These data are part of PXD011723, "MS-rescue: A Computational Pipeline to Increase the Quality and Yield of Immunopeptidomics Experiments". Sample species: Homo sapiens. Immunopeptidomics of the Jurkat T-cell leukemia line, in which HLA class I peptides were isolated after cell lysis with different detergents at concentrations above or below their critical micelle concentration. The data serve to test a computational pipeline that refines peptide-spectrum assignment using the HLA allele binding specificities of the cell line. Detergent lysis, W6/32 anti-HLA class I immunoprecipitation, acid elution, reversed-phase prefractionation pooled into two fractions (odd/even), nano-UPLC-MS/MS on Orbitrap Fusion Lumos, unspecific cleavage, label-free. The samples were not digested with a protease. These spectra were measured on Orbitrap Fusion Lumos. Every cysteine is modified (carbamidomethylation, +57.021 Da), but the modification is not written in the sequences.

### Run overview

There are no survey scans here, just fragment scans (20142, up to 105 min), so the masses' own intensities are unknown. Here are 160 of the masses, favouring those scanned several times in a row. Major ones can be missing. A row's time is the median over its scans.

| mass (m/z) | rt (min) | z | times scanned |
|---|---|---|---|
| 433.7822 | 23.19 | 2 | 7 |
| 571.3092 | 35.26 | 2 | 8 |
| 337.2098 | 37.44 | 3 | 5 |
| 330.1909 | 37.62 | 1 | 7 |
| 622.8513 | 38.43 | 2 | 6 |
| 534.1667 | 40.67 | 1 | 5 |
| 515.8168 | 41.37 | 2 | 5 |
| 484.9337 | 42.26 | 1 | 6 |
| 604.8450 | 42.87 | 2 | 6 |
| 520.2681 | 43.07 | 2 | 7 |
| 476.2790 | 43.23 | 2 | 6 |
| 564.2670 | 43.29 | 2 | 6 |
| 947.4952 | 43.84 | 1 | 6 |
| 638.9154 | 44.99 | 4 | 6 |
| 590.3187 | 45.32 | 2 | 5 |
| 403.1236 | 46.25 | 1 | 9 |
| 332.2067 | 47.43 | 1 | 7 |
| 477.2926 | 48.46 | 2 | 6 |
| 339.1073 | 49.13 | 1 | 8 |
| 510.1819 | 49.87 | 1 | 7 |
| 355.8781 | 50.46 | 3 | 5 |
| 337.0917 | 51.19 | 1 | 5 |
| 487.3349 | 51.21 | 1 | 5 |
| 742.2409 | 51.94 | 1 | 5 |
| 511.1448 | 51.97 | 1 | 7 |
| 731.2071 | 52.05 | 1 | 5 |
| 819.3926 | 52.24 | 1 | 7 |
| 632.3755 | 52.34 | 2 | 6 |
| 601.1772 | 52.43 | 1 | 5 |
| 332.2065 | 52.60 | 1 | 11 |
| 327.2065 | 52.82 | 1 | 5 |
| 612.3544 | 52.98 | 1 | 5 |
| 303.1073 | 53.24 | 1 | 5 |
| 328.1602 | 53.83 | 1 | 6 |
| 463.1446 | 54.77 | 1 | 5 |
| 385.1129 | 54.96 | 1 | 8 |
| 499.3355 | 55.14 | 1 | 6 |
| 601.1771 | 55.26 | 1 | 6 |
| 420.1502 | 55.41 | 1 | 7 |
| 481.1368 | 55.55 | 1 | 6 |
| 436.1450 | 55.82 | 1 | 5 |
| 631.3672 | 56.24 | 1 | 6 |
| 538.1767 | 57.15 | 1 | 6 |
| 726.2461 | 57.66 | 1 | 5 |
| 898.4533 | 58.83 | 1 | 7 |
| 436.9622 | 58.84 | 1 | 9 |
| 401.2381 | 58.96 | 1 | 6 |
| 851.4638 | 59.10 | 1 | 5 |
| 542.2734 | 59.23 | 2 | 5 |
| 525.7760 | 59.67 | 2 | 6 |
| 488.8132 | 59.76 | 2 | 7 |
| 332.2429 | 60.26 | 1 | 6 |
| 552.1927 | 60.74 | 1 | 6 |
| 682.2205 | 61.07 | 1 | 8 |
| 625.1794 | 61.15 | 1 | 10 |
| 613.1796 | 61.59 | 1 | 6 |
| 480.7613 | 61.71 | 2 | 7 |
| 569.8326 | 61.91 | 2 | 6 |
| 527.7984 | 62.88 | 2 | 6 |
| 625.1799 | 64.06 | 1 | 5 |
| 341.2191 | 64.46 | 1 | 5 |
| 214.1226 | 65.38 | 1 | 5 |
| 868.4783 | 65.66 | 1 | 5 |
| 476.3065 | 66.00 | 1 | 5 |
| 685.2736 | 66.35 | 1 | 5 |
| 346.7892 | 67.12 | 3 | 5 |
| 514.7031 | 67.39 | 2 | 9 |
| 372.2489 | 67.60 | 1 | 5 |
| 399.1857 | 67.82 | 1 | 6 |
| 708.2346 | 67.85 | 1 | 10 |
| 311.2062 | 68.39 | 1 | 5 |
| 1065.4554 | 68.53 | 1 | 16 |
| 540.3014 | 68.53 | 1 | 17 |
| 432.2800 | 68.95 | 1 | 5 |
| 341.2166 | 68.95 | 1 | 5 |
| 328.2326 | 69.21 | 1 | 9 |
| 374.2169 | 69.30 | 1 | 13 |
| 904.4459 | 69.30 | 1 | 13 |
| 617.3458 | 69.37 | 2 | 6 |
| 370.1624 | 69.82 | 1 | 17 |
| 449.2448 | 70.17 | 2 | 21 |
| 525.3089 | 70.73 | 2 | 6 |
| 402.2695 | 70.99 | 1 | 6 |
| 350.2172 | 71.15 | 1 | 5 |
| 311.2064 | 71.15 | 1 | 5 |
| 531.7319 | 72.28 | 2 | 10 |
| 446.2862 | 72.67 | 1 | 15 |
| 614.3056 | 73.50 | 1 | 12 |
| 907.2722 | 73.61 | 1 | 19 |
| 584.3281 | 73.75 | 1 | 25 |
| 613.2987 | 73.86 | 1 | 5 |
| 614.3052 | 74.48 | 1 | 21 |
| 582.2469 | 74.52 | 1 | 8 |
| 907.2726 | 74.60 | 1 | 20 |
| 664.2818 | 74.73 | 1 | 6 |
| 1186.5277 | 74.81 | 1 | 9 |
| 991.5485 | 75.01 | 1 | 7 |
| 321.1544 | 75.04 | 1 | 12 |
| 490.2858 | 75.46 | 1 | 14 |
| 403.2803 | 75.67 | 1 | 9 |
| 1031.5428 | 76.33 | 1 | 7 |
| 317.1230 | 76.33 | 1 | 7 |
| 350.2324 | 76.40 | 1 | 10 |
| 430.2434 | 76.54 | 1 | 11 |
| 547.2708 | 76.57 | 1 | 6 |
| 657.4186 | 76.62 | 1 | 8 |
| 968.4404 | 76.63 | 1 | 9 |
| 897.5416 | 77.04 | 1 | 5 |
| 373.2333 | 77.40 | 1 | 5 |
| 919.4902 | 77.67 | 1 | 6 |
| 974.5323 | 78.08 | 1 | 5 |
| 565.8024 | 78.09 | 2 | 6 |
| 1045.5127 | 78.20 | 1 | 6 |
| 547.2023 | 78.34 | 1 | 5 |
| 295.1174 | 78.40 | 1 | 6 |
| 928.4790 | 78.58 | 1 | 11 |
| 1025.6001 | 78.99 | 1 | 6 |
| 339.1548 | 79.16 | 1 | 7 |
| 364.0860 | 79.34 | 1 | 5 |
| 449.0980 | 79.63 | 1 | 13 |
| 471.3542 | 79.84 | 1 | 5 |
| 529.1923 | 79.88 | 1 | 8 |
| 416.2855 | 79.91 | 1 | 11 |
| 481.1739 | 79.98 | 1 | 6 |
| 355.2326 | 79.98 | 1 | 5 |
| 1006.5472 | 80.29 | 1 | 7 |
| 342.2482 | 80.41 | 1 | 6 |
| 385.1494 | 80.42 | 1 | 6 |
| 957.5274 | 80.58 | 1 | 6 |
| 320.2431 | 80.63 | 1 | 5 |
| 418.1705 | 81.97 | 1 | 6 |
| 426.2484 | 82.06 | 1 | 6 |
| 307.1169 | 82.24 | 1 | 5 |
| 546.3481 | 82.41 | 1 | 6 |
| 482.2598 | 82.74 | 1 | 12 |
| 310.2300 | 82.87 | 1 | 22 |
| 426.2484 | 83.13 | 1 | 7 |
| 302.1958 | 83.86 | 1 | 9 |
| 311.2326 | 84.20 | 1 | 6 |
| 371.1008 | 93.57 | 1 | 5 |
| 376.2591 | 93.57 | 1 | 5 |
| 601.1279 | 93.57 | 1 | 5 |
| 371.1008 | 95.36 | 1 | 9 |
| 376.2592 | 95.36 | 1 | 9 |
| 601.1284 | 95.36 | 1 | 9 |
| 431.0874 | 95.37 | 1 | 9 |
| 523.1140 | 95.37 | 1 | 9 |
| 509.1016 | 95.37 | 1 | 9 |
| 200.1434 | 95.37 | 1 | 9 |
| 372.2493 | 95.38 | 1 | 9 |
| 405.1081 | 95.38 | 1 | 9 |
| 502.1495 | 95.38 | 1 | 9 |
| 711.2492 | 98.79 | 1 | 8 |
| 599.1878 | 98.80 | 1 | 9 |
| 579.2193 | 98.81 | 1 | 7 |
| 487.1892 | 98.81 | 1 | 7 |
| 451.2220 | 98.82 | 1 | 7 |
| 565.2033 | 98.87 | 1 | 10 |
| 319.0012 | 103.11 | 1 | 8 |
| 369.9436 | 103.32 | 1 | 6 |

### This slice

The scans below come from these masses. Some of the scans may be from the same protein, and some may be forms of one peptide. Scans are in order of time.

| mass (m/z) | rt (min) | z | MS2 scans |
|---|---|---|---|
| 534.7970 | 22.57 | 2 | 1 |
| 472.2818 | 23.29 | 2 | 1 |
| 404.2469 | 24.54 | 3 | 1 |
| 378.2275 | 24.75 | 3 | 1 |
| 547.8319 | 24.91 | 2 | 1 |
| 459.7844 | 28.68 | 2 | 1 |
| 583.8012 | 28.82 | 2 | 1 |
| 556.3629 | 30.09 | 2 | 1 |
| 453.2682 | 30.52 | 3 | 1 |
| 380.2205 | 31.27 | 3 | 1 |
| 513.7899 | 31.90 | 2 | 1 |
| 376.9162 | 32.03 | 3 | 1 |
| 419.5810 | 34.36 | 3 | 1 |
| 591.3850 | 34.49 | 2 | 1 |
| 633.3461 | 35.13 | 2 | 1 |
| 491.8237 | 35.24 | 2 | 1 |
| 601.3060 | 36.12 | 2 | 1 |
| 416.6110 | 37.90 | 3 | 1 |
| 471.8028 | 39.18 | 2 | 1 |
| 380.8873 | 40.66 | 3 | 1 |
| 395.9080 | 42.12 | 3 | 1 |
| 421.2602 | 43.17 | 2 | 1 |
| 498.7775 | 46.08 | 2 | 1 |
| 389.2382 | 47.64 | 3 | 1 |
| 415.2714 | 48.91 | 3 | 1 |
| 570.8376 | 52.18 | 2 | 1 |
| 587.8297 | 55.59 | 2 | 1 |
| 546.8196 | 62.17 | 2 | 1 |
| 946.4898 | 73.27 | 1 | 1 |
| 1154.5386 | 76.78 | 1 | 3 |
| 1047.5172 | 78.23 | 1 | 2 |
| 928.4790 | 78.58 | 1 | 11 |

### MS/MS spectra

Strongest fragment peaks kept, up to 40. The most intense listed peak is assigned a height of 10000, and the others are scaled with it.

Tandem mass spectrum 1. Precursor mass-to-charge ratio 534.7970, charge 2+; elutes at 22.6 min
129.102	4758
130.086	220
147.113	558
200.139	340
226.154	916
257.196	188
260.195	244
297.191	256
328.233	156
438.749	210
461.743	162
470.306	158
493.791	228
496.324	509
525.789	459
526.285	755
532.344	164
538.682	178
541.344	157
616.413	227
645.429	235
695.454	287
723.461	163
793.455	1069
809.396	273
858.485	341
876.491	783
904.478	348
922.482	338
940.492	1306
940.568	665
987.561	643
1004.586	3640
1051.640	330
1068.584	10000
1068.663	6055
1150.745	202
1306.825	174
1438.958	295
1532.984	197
Call: KM(ox)FNGSKLK
Chance of being right: 0.99
Runners-up: -
Assignments:
129.102	y1-H2O+
130.086	y1-NH3+
147.113	y1+
260.195	y2+
461.743	b8++
525.789	precursor-H2O++
526.285	precursor-NH3++
532.344	y5+
793.455	y7+
809.396	b7+
858.485	b8-CH4SO+
876.491	y8-CH4SO+
904.478	b8-H2O+
922.482	b8+
940.492	y8+
1068.584	precursor+

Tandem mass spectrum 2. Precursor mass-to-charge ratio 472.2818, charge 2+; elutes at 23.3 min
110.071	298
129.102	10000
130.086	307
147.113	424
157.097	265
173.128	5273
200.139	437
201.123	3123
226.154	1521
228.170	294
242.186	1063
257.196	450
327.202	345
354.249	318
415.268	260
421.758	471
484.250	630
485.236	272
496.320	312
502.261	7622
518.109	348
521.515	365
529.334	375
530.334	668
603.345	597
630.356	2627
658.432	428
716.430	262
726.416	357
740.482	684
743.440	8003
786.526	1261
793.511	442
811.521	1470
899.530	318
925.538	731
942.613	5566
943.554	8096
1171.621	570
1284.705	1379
Call: TVLKPGNSK
Chance of being right: 0.99
Runners-up: -
Assignments:
129.102	y1-H2O+
130.086	y1-NH3+
147.113	y1+
173.128	a2+
201.123	b2+
226.154	KP internal
242.186	LK internal
421.758	y8++
484.250	y5-H2O+
485.236	y5-NH3+
502.261	y5+
630.356	y6+
726.416	y7-NH3+
743.440	y7+
943.554	precursor+

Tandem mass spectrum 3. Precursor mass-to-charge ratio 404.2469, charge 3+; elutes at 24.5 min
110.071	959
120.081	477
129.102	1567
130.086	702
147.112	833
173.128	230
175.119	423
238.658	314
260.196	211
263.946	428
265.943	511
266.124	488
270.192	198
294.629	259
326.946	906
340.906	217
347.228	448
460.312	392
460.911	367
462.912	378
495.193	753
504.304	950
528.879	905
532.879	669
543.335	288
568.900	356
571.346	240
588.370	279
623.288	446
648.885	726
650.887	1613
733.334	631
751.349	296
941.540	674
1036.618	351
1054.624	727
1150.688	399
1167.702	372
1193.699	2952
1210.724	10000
Call: RLPHFTKRR
Chance of being right: 0.90
Runners-up: -
Assignments:
110.071	Imm-H
120.081	Imm-F
175.119	y1+
270.192	b2+
504.304	b4+
543.335	y4-NH3+
941.540	y7+
1036.618	b8+
1054.624	y8+
1210.724	precursor+

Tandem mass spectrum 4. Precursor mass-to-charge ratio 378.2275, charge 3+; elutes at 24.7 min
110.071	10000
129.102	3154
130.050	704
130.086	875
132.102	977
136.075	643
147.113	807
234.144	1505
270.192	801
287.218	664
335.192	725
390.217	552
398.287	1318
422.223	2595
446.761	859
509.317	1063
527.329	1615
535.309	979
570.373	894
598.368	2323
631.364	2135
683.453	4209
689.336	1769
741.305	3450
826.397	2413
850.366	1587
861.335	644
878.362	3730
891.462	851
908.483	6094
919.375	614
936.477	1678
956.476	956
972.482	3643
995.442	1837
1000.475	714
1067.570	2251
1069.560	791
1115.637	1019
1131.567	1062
Call: RLKEAISTSK
Chance of being right: 0.99
Runners-up: -
Assignments:
129.102	y1-H2O+
130.086	y1-NH3+
147.113	y1+
234.144	y2+
270.192	b2+
335.192	y3+
398.287	b3+
422.223	y4+
509.317	b4-H2O+
527.329	b4+
535.309	y5+
570.373	a5+
598.368	b5+

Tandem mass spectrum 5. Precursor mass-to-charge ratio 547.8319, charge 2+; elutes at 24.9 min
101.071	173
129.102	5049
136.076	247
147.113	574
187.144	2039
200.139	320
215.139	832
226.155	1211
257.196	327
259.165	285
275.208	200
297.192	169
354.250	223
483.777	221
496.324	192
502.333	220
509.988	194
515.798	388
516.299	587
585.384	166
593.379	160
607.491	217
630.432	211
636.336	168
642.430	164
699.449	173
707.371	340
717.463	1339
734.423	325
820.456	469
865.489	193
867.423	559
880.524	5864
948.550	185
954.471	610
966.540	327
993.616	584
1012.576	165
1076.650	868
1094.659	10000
Call: TLYSKNIKK
Chance of being right: 0.99
Runners-up: -
Assignments:
129.102	y1-H2O+
136.076	Imm-Y
147.113	y1+
187.144	a2+
215.139	b2+
257.196	y2-H2O+
275.208	y2+
502.333	y4+
630.432	y5+
699.449	y6-H2O+
707.371	b6+
717.463	y6+
820.456	b7+
880.524	y7+
948.550	b8+
993.616	y8+
1094.659	precursor+

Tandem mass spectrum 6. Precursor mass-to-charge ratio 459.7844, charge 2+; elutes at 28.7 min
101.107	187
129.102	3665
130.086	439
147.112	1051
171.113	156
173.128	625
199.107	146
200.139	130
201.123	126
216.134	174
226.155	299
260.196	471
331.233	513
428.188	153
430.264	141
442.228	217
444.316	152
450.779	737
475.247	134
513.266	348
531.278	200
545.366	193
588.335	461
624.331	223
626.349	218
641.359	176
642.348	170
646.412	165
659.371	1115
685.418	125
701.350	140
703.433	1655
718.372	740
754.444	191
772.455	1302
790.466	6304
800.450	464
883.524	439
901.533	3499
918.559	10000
Call: KSGTTIALK
Chance of being right: 0.99
Runners-up: -
Assignments:
101.107	a1+
129.102	y1-H2O+
130.086	y1-NH3+
147.112	y1+
199.107	b2-NH3+
216.134	b2+
260.196	y2+
331.233	y3+
444.316	y4+
450.779	precursor-H2O++
475.247	b5+
545.366	y5+
588.335	b6+
641.359	b7-H2O+
642.348	b7-NH3+
646.412	y6+
659.371	b7+
685.418	y7-H2O+
703.433	y7+
754.444	b8-H2O+
772.455	b8+
790.466	y8+
918.559	precursor+

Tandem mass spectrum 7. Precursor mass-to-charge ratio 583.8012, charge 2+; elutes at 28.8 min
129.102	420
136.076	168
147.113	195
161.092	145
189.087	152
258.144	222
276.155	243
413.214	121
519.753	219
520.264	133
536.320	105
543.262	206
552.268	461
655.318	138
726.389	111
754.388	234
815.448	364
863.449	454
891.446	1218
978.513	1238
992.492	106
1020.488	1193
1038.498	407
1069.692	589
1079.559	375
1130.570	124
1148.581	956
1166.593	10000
Call: STYFRVHEK
Chance of being right: 0.99
Runners-up: -
Assignments:
129.102	y1-H2O+
136.076	Imm-Y
147.113	y1+
161.092	a2+
189.087	b2+
258.144	y2-H2O+
276.155	y2+
413.214	y3+
655.318	b5+
726.389	a6+
754.388	b6+
815.448	y6+
863.449	a7+
891.446	b7+
978.513	y7+
992.492	a8+
1020.488	b8+
1079.559	y8+
1166.593	precursor+

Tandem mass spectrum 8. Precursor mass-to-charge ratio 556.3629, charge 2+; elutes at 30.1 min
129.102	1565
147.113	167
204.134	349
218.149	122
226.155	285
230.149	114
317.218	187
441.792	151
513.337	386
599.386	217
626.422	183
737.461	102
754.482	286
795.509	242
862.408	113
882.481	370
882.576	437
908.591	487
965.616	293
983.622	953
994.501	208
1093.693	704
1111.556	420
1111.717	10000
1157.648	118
Call: KTKQLPVLGK
Chance of being right: 0.99
Runners-up: -
Assignments:
129.102	y1-H2O+
147.113	y1+
204.134	y2+
230.149	b2+
317.218	y3+
441.792	y8++
513.337	y5+
599.386	b5+
626.422	y6+
737.461	y7-NH3+
754.482	y7+
795.509	b7+
882.576	y8+
908.591	b8+
965.616	b9+
983.622	y9+
1111.717	precursor+

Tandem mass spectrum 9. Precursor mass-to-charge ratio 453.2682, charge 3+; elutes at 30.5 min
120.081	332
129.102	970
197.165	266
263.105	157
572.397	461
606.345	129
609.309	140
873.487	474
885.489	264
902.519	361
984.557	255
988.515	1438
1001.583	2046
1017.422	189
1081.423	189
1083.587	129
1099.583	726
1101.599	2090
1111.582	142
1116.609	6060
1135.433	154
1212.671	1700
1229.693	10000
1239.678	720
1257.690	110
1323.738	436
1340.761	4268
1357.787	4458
Call: KLDVSNELRRK
Chance of being right: 0.99
Runners-up: -
Assignments:
129.102	y1-H2O+
572.397	y4+
606.345	b10++
885.489	y7-NH3+
902.519	y7+
984.557	y8-NH3+
1001.583	y8+
1099.583	y9-NH3+
1116.609	y9+
1212.671	y10-NH3+
1229.693	y10+
1357.787	precursor+

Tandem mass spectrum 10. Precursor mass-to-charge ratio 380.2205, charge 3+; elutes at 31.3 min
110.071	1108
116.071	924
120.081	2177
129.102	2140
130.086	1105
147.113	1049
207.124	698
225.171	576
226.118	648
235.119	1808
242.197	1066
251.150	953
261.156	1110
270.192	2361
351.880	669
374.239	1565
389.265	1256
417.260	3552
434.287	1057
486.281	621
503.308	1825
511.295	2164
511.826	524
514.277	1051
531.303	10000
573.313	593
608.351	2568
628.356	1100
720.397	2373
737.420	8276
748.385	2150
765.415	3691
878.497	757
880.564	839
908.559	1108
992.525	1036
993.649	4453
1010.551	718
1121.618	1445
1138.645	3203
Call: RIFNPHLNK
Chance of being right: 0.99
Runners-up: -
Assignments:
110.071	Imm-H
120.081	Imm-F
129.102	y1-H2O+
130.086	y1-NH3+
147.113	y1+
207.124	PH-CO internal
235.119	PH internal
242.197	a2+
251.150	HL internal
261.156	y2+
270.192	b2+
374.239	y3+
389.265	a3+
417.260	b3+
503.308	a4+
511.295	y4+
514.277	b4-NH3+
531.303	b4+
608.351	y5+
628.356	b5+
737.420	a6+
748.385	b6-NH3+
765.415	b6+
878.497	b7+
1138.645	precursor+

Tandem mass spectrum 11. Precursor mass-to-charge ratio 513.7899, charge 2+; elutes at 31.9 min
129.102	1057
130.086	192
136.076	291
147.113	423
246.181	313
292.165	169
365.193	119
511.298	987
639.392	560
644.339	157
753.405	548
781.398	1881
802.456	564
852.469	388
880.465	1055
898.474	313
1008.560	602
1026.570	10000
Call: (pyro)-QLYKGAHVK
Chance of being right: 0.99
Runners-up: -
Assignments:
129.102	y1-H2O+
130.086	y1-NH3+
136.076	Imm-Y
147.113	y1+
246.181	y2+
365.193	GAHV internal
511.298	y5+
639.392	y6+
644.339	b6+
753.405	a7+
781.398	b7+
802.456	y7+
852.469	a8+
880.465	b8+
1026.570	precursor+

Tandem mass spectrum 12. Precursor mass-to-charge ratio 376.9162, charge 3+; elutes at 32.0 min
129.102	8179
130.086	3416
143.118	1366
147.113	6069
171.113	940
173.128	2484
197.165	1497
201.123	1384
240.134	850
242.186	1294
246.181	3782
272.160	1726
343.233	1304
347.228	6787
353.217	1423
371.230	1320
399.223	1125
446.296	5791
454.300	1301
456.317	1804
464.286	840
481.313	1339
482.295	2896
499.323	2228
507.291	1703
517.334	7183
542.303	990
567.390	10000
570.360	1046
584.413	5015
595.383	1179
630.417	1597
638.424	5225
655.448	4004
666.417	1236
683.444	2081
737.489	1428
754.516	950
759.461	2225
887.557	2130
Call: KIKEIAVTVK
Chance of being right: 0.99
Runners-up: -
Assignments:
129.102	y1-H2O+
130.086	y1-NH3+
143.118	AV-CO internal
147.113	y1+
171.113	AV internal
173.128	VT-CO internal
201.123	VT internal
242.186	b2+
246.181	y2+
272.160	AVT internal
347.228	y3+
371.230	y7-H2O++
446.296	y4+
481.313	b4-H2O+
482.295	b4-NH3+
499.323	b4+
517.334	y5+
595.383	b5-NH3+
630.417	y6+
655.448	a6+
666.417	b6-NH3+
683.444	b6+
759.461	y7+
887.557	y8+

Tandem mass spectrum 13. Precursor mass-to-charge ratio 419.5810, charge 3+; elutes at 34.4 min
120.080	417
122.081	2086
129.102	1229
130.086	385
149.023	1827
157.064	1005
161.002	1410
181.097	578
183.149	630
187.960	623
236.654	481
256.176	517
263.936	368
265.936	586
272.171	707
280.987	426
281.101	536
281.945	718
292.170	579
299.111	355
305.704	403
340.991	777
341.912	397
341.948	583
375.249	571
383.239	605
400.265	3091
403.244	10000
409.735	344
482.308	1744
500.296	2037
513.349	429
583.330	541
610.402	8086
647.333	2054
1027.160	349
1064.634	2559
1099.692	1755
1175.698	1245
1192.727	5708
Call: RVFPM(ox)PLPRK
Chance of being right: 0.99
Runners-up: -
Assignments:
120.080	b2-NH3++
129.102	y1-H2O+
130.086	y1-NH3+
256.176	b2+
305.704	y5++
375.249	a3+
383.239	y3-NH3+
400.265	y3+
403.244	b3+
500.296	b4+
513.349	y4+
583.330	b5-CH4SO+
610.402	y5+
647.333	b5+

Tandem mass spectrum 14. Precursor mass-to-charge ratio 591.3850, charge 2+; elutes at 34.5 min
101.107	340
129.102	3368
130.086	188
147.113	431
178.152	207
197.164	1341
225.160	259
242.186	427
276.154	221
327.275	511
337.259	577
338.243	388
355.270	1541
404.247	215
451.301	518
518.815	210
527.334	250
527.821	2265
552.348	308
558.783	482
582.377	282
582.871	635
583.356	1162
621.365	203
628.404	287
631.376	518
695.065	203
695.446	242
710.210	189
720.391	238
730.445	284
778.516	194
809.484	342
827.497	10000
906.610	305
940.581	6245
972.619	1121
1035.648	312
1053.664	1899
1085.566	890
Call: KILPVGGIKEK
Chance of being right: 0.99
Runners-up: -
Assignments:
101.107	a1+
129.102	y1-H2O+
130.086	y1-NH3+
147.113	y1+
225.160	b2-NH3+
242.186	b2+
276.154	y2+
327.275	a3+
337.259	b3-H2O+
338.243	b3-NH3+
355.270	b3+
404.247	y3+
527.334	y10++
552.348	PVGGIK internal
582.377	precursor-H2O++
582.871	precursor-NH3++
631.376	y6+
730.445	y7+
778.516	b8+
809.484	y8-H2O+
827.497	y8+
906.610	b9+
940.581	y9+
1035.648	b10+
1053.664	y10+

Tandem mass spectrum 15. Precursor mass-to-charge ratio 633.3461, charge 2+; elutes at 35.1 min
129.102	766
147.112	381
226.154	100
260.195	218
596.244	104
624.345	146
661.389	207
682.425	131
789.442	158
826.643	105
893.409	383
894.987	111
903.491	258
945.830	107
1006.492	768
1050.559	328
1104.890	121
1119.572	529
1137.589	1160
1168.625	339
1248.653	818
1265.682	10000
Call: KSFNQSSNLLK
Chance of being right: 0.99
Runners-up: -
Assignments:
129.102	y1-H2O+
147.112	y1+
260.195	y2+
624.345	precursor-H2O++
661.389	y6+
789.442	y7+
893.409	b8+
903.491	y8+
1006.492	b9+
1050.559	y9+
1119.572	b10+
1137.589	y10+
1265.682	precursor+

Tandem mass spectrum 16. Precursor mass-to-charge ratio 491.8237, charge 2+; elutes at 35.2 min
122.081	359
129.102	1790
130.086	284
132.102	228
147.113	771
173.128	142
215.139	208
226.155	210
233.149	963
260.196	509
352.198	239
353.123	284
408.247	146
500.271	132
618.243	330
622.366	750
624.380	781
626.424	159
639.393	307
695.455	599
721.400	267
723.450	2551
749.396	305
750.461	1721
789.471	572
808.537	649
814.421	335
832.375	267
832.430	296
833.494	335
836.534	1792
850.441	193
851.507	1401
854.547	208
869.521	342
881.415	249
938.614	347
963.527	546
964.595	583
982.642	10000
Call: TVRPVAVLK
Chance of being right: 0.80
Runners-up: RPLSAVVLK, probability 0.15
More than one peptide fits the precursor and some of the fragments.
Assignments for the first candidate:
129.102	y1-H2O+
130.086	y1-NH3+
147.113	y1+
173.128	a2+
260.196	y2+
624.380	b6+
626.424	y6+
695.455	a7+
723.450	b7+
808.537	a8+
836.534	b8+
982.642	precursor+

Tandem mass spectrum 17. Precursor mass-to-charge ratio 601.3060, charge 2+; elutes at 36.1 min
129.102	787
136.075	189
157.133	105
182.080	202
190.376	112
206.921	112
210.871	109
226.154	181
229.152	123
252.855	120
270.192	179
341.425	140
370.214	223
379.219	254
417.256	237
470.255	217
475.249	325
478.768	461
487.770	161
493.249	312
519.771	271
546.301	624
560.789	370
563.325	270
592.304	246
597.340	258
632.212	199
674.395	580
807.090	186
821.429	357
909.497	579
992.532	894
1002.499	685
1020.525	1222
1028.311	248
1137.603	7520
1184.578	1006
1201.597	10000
Call: RLFEKM(ox)QAY
Chance of being right: 0.99
Runners-up: -
Assignments:
136.075	Imm-Y
182.080	y1+
270.192	b2+
417.256	b3+
475.249	b7++
546.301	b4+
592.304	y5-CH4SO+
674.395	b5+
821.429	b6+
992.532	a8+
1020.525	b8+
1201.597	precursor+

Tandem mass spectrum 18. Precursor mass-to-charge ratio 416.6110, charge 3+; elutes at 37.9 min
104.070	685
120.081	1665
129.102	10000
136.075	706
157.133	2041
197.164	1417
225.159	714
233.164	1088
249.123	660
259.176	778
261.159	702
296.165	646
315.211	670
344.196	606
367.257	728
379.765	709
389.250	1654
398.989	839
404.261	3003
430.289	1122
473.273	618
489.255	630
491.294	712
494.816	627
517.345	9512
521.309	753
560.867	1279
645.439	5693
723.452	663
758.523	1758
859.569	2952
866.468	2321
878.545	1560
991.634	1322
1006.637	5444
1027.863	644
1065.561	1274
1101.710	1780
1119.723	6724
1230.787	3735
Call: KLFTLKLTRK
Chance of being right: 0.99
Runners-up: -
Assignments:
120.081	Imm-F
129.102	y1-H2O+
225.159	b2-NH3+
233.164	LF-CO internal
249.123	FT internal
259.176	y4++
261.159	LF internal
379.765	y6++
389.250	b3+
404.261	y3+
430.289	y7++
473.273	b4-NH3+
494.816	y8-H2O++
517.345	y4+
645.439	y5+
758.523	y6+
859.569	y7+
1006.637	y8+
1101.710	b9+
1119.723	y9+

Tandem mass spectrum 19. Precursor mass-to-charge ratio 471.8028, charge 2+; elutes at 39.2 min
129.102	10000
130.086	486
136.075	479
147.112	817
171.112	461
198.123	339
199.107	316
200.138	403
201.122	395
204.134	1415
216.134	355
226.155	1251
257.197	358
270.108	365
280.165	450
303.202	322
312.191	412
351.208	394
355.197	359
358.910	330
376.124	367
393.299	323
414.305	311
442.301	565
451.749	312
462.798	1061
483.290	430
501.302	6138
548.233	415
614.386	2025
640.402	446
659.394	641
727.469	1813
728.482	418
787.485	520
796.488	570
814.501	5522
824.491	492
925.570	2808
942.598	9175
Call: KSIIPTVGK
Chance of being right: 0.99
Runners-up: -
Assignments:
129.102	y1-H2O+
130.086	y1-NH3+
147.112	y1+
198.123	b2-H2O+
199.107	b2-NH3+
201.122	SI internal
204.134	y2+
216.134	b2+
303.202	y3+
312.191	b3-NH3+
355.197	PTVG internal
414.305	a4+
442.301	b4+
462.798	precursor-H2O++
483.290	y5-H2O+
501.302	y5+
614.386	y6+
640.402	b6+
727.469	y7+
796.488	b8+
814.501	y8+
942.598	precursor+

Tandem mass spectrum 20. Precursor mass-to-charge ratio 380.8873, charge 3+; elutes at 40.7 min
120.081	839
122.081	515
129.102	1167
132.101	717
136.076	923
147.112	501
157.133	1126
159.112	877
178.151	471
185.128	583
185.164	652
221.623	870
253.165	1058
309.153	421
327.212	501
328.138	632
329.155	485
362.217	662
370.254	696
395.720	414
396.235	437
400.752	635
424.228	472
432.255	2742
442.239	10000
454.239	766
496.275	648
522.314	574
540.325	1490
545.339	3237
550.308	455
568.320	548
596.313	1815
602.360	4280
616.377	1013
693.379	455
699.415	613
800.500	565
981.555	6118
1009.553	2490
Call: LRGDPGLRGSL
Chance of being right: 0.99
Runners-up: -
Assignments:
132.101	y1+
221.623	b4++
253.165	b2-NH3+
327.212	b3+
329.155	RGD internal
424.228	b4-H2O+
432.255	y4+
442.239	b4+
496.275	b10-H2O++
545.339	y5+
568.320	a6+
596.313	b6+
602.360	y6+
699.415	y7+
981.555	a10+
1009.553	b10+

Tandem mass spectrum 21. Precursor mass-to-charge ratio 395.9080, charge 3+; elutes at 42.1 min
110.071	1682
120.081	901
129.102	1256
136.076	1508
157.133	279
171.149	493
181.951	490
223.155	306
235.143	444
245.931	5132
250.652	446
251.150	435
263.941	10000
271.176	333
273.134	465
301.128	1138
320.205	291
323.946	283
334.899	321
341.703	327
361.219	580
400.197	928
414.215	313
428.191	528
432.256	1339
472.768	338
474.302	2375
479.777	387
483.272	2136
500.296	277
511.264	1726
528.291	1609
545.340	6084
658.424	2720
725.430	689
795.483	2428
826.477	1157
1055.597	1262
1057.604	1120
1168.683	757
Call: KVYHLASVRL
Chance of being right: 0.99
Runners-up: -
Assignments:
110.071	Imm-H
136.076	Imm-Y
271.176	y2-NH3+
400.197	VYH internal
414.215	YHL internal
474.302	y4+
479.777	y8++
500.296	a4+
511.264	b4-NH3+
528.291	b4+
545.340	y5+
658.424	y6+
795.483	y7+
1057.604	y9+

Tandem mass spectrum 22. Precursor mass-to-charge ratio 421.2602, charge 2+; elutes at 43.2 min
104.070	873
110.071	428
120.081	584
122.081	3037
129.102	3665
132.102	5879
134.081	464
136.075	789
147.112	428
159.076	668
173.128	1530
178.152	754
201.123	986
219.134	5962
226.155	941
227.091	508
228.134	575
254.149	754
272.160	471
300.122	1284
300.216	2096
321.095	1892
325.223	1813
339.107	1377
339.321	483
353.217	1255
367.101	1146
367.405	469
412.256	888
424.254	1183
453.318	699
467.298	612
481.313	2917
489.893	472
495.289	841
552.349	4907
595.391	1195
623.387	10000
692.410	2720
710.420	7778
Call: KPVGVAASL
Chance of being right: 0.99
Runners-up: -
Assignments:
132.102	y1+
159.076	AS internal
201.123	y2-H2O+
219.134	y2+
226.155	b2+
228.134	GVA internal
254.149	PVG internal
272.160	y3-H2O+
325.223	b3+
353.217	PVGV internal
412.256	precursor-H2O++
424.254	PVGVA internal
453.318	a5+
481.313	b5+
495.289	PVGVAA internal
552.349	b6+
595.391	a7+
623.387	b7+
692.410	b8-H2O+
710.420	b8+

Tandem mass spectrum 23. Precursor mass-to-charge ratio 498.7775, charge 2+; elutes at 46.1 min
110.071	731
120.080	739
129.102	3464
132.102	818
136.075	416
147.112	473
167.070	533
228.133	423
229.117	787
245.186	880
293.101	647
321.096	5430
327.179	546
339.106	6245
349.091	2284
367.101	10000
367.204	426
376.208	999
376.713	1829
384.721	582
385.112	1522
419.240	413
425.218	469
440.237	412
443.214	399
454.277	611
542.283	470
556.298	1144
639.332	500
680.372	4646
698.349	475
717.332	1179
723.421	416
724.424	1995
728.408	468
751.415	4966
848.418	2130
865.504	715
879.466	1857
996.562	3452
Call: SPRLPEAQV
Chance of being right: 0.75
Runners-up: -
Assignments:
228.133	y2-H2O+
229.117	y2-NH3+
367.204	b7-H2O++
376.208	b7++
440.237	b8++
454.277	b4+
639.332	y6-NH3+
680.372	b6+
751.415	b7+
879.466	b8+

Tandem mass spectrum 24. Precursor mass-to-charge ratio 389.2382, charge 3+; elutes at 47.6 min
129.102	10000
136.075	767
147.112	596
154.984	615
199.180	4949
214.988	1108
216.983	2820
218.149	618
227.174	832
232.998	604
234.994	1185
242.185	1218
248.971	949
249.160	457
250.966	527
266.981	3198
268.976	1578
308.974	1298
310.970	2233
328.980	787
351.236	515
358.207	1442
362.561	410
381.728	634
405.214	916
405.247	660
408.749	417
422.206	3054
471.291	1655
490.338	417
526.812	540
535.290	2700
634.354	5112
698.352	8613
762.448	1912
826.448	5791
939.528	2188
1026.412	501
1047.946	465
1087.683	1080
Call: IILKYIGM(ox)AK
Chance of being right: 0.99
Runners-up: -
Assignments:
129.102	y1-H2O+
136.075	Imm-Y
147.112	y1+
199.180	a2+
218.149	y2+
227.174	b2+
242.185	LK internal
358.207	y4-CH4SO+
405.214	y7-NH3++
405.247	LKY internal
422.206	y4+
471.291	y5-CH4SO+
526.812	y9++
535.290	y5+
634.354	y6-CH4SO+
698.352	y6+
762.448	y7-CH4SO+
826.448	y7+
939.528	y8+

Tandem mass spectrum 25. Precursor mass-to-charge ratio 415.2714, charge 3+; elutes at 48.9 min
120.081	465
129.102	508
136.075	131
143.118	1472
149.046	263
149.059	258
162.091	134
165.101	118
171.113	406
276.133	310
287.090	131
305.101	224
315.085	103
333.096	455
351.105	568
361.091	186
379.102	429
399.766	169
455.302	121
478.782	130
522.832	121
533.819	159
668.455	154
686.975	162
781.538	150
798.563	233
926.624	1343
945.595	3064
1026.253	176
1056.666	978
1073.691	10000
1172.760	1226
Call: AVFQIILRRK
Chance of being right: 0.90
Runners-up: -
Assignments:
120.081	Imm-F
129.102	y1-H2O+
143.118	a2+
171.113	b2+
276.133	FQ internal
455.302	y7-NH3++
668.455	y5-NH3+
781.538	y6-NH3+
798.563	y6+
926.624	y7+
1056.666	y8-NH3+
1073.691	y8+
1172.760	y9+

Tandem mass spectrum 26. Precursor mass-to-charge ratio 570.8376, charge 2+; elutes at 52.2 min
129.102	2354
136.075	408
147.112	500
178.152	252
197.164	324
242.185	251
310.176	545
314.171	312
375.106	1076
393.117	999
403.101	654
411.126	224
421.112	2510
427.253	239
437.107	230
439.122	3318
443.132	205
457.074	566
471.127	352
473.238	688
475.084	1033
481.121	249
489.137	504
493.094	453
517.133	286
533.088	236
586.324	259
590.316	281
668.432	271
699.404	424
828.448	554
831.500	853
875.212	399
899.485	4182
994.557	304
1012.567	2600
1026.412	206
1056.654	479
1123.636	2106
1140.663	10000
Call: KLAEILYYK
Chance of being right: 0.99
Runners-up: -
Assignments:
129.102	y1-H2O+
136.075	Imm-Y
147.112	y1+
242.185	b2+
310.176	y2+
314.171	LAE internal
427.253	LAEI internal
473.238	y3+
586.324	y4+
668.432	b6+
699.404	y5+
828.448	y6+
831.500	b7+
899.485	y7+
994.557	b8+
1012.567	y8+
1140.663	precursor+

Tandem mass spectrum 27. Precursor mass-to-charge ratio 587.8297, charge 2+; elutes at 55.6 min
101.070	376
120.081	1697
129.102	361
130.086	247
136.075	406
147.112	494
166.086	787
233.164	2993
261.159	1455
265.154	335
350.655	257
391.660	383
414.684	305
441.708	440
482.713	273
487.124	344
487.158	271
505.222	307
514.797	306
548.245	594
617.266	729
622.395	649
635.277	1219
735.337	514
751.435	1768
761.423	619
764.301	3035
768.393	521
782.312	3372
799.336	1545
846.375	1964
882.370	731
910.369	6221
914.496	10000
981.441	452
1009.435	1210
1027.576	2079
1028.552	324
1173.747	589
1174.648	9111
Call: FLYEKSFLK
Chance of being right: 0.99
Runners-up: -
Assignments:
120.081	Imm-F
129.102	y1-H2O+
130.086	y1-NH3+
136.075	Imm-Y
147.112	y1+
233.164	a2+
261.159	b2+
622.395	y5+
751.435	y6+
768.393	b6+
914.496	y7+
1027.576	y8+
1028.552	b8+
1174.648	precursor+
Apparently also in the isolation window: RFDESM(ox)QVF, 2+, precursor 587.76. Ions: y1+ 166.086, y2+ 265.154, b4+ 548.245, b5+ 635.277, b6+ 782.312, b7+ 910.369, b8+ 1009.435

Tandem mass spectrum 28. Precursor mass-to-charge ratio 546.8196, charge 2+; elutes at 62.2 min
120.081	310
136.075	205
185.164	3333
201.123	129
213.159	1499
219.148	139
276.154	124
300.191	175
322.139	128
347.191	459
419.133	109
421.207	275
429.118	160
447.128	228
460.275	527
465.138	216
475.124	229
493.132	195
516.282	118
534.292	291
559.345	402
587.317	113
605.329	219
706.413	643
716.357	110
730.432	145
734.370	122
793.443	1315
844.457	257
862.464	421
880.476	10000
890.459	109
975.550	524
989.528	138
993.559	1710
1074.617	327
Call: VLSSFVLAEK
Chance of being right: 0.99
Runners-up: -
Assignments:
120.081	Imm-F
185.164	a2+
201.123	LS internal
213.159	b2+
276.154	y2+
300.191	b3+
322.139	SSF internal
347.191	y3+
421.207	SSFV internal
460.275	y4+
516.282	b5-H2O+
534.292	b5+
559.345	y5+
706.413	y6+
793.443	y7+
862.464	y8-H2O+
880.476	y8+
975.550	y9-H2O+
993.559	y9+

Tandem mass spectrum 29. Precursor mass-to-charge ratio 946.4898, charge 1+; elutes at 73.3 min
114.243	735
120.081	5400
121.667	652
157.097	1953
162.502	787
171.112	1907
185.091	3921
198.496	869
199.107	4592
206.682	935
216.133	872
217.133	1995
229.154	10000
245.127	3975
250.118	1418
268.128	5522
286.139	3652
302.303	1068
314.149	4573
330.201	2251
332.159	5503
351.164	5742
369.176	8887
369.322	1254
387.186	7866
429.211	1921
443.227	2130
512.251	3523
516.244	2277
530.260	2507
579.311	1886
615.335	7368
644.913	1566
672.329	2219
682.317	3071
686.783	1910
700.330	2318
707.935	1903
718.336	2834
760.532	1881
Call: SPFPTSTPL
Chance of being right: 0.99
Runners-up: -
Assignments:
120.081	Imm-F
157.097	a2+
185.091	b2+
229.154	y2+
268.128	PTS-H2O internal
286.139	PTS internal
330.201	y3+
332.159	b3+
387.186	PTST internal
429.211	b4+
443.227	PFPT internal
512.251	b5-H2O+
530.260	b5+
615.335	y6+
700.330	b7-H2O+
718.336	b7+

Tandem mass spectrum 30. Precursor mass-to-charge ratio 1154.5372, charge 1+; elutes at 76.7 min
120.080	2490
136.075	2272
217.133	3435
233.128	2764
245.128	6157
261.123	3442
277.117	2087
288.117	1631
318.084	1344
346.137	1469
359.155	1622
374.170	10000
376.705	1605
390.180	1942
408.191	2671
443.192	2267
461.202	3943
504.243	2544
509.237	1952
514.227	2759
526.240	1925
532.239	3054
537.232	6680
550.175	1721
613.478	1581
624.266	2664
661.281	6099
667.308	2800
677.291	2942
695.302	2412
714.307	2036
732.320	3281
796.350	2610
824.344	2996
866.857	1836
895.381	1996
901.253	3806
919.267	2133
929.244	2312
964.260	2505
Call: YPFESAEAQL
Chance of being right: 0.99
Runners-up: -
Assignments:
120.080	Imm-F
136.075	Imm-Y
233.128	a2+
261.123	b2+
288.117	ESA internal
359.155	SAEA internal
374.170	PFE internal
408.191	b3+
461.202	PFES internal
509.237	a4+
532.239	PFESA internal
537.232	b4+
624.266	b5+
661.281	PFESAE internal
667.308	a6+
677.291	b6-H2O+
695.302	b6+
796.350	a7+
824.344	b7+
895.381	b8+

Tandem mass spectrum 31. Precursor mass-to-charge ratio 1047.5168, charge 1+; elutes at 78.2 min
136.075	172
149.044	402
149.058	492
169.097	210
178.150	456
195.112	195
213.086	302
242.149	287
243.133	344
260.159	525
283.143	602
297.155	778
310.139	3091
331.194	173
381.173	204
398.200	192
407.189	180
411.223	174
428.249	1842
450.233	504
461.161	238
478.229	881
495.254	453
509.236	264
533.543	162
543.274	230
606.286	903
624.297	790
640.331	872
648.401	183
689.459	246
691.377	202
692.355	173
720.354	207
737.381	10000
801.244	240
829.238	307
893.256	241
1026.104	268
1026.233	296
Call: FYPPDPAQL
Chance of being right: 0.99
Runners-up: -
Assignments:
136.075	Imm-Y
169.097	PA internal
195.112	PP internal
213.086	PD internal
242.149	y2-H2O+
260.159	y2+
283.143	a2+
297.155	PAQ internal
310.139	PPD internal
331.194	y3+
381.173	PDPA internal
407.189	PPDP internal
411.223	y4-NH3+
428.249	y4+
478.229	PPDPA internal
509.236	PDPAQ internal
543.274	y5+
606.286	PPDPAQ internal
640.331	y6+
720.354	y7-NH3+
737.381	y7+

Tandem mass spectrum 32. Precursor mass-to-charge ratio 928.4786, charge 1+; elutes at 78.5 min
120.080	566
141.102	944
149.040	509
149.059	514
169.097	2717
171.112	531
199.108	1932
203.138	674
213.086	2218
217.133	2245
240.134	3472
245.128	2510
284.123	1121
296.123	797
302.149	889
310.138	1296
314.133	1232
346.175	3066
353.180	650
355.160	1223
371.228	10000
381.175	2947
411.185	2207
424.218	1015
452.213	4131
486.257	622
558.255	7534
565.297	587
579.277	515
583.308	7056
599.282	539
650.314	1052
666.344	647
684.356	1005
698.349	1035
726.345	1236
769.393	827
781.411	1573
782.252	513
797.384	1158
Call: FPTPDPAAL
Chance of being right: 0.99
Runners-up: -
Assignments:
120.080	Imm-F
141.102	PA-CO internal
169.097	PA internal
171.112	PT-CO internal
199.108	PT internal
203.138	y2+
213.086	PD internal
217.133	a2+
240.134	PAA internal
245.128	b2+
284.123	DPA internal
296.123	TPD-H2O internal
310.138	PDP internal
314.133	TPD internal
346.175	b3+
355.160	DPAA internal
371.228	y4+
381.175	PDPA internal
411.185	PTPD internal
452.213	PDPAA internal
486.257	y5+
558.255	b5+
565.297	y6-H2O+
579.277	PTPDPA internal
583.308	y6+
666.344	y7-H2O+
684.356	y7+
698.349	a7+
726.345	b7+
781.411	y8+
797.384	b8+

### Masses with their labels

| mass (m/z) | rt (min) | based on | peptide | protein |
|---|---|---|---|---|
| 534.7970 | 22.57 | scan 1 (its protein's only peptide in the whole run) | KM(ox)FNGSKLK | RMND5A (rests on one peptide) |
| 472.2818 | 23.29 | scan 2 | TVLKPGNSK | ELF1 |
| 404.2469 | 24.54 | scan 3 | RLPHFTKRR | SUPT6H |
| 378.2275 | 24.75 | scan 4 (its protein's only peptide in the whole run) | RLKEAISTSK | SNAP29 (rests on one peptide) |
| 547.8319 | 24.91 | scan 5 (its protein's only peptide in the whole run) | TLYSKNIKK | TCEANC (rests on one peptide) |
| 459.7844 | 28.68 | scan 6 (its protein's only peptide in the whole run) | KSGTTIALK | DIAPH1 (rests on one peptide) |
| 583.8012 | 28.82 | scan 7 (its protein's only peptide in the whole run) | STYFRVHEK | ZNF627 (rests on one peptide) |
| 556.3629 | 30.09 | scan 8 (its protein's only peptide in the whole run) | KTKQLPVLGK | GON4L (or a close relative) (rests on one peptide) |
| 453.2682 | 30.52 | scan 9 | KLDVSNELRRK | RBL1 |
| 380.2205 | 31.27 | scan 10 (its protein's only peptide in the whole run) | RIFNPHLNK | VGLL4 (rests on one peptide) |
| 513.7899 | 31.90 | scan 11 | (pyro)-QLYKGAHVK | FBXO11 |
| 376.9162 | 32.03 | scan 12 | KIKEIAVTVK | CCT7 |
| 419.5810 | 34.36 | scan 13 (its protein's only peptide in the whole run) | RVFPM(ox)PLPRK | NCAPH (rests on one peptide) |
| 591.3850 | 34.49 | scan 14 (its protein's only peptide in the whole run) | KILPVGGIKEK | LONP1 (rests on one peptide) |
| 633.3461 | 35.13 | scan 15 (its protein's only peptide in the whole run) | KSFNQSSNLLK | ZSCAN20 (rests on one peptide) |
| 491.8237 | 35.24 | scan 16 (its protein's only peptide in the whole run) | TVRPVAVLK (uncertain) | LENG8, if the peptide is right (rests on one peptide) |
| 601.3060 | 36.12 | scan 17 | RLFEKM(ox)QAY | SUPT6H |
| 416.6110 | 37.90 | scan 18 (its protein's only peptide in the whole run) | KLFTLKLTRK | PRPF38B (rests on one peptide) |
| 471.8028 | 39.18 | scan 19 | KSIIPTVGK | RBL1 |
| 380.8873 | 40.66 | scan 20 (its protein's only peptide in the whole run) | LRGDPGLRGSL | GNPTG (rests on one peptide) |
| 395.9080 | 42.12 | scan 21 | KVYHLASVRL | RBL1 |
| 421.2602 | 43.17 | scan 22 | KPVGVAASL | GSE1 |
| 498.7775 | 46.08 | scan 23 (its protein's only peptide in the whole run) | SPRLPEAQV (uncertain) | KIF26A, if the peptide is right (rests on one peptide) |
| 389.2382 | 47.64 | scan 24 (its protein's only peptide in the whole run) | IILKYIGM(ox)AK | ARL6IP1 (rests on one peptide) |
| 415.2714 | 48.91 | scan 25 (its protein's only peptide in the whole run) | AVFQIILRRK | KIF2A (rests on one peptide) |
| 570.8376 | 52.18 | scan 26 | KLAEILYYK | RBL1 |
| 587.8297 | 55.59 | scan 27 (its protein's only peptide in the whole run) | FLYEKSFLK | GZF1 (rests on one peptide) |
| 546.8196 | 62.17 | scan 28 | VLSSFVLAEK | FASN |
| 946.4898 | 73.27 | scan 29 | SPFPTSTPL | CHAF1A |
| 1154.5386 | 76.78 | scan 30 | YPFESAEAQL | RRM1 |
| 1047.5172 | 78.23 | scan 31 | FYPPDPAQL | EPB41 (or a close relative) |
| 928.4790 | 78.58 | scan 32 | FPTPDPAAL | EP300 (or a close relative) |

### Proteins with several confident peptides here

- Scans 3 and 17: 2 peptides of Transcription elongation factor SPT6 (SUPT6H, Q7KZ85). These scans cover residues 415-423 and 810-818 of its 1726 residues.
- Scans 9, 19, 21 and 26: 4 peptides of Retinoblastoma-like protein 1 (RBL1, P28749). These scans cover residues 69-77, 462-470, 794-803 and 809-819 of its 1068 residues.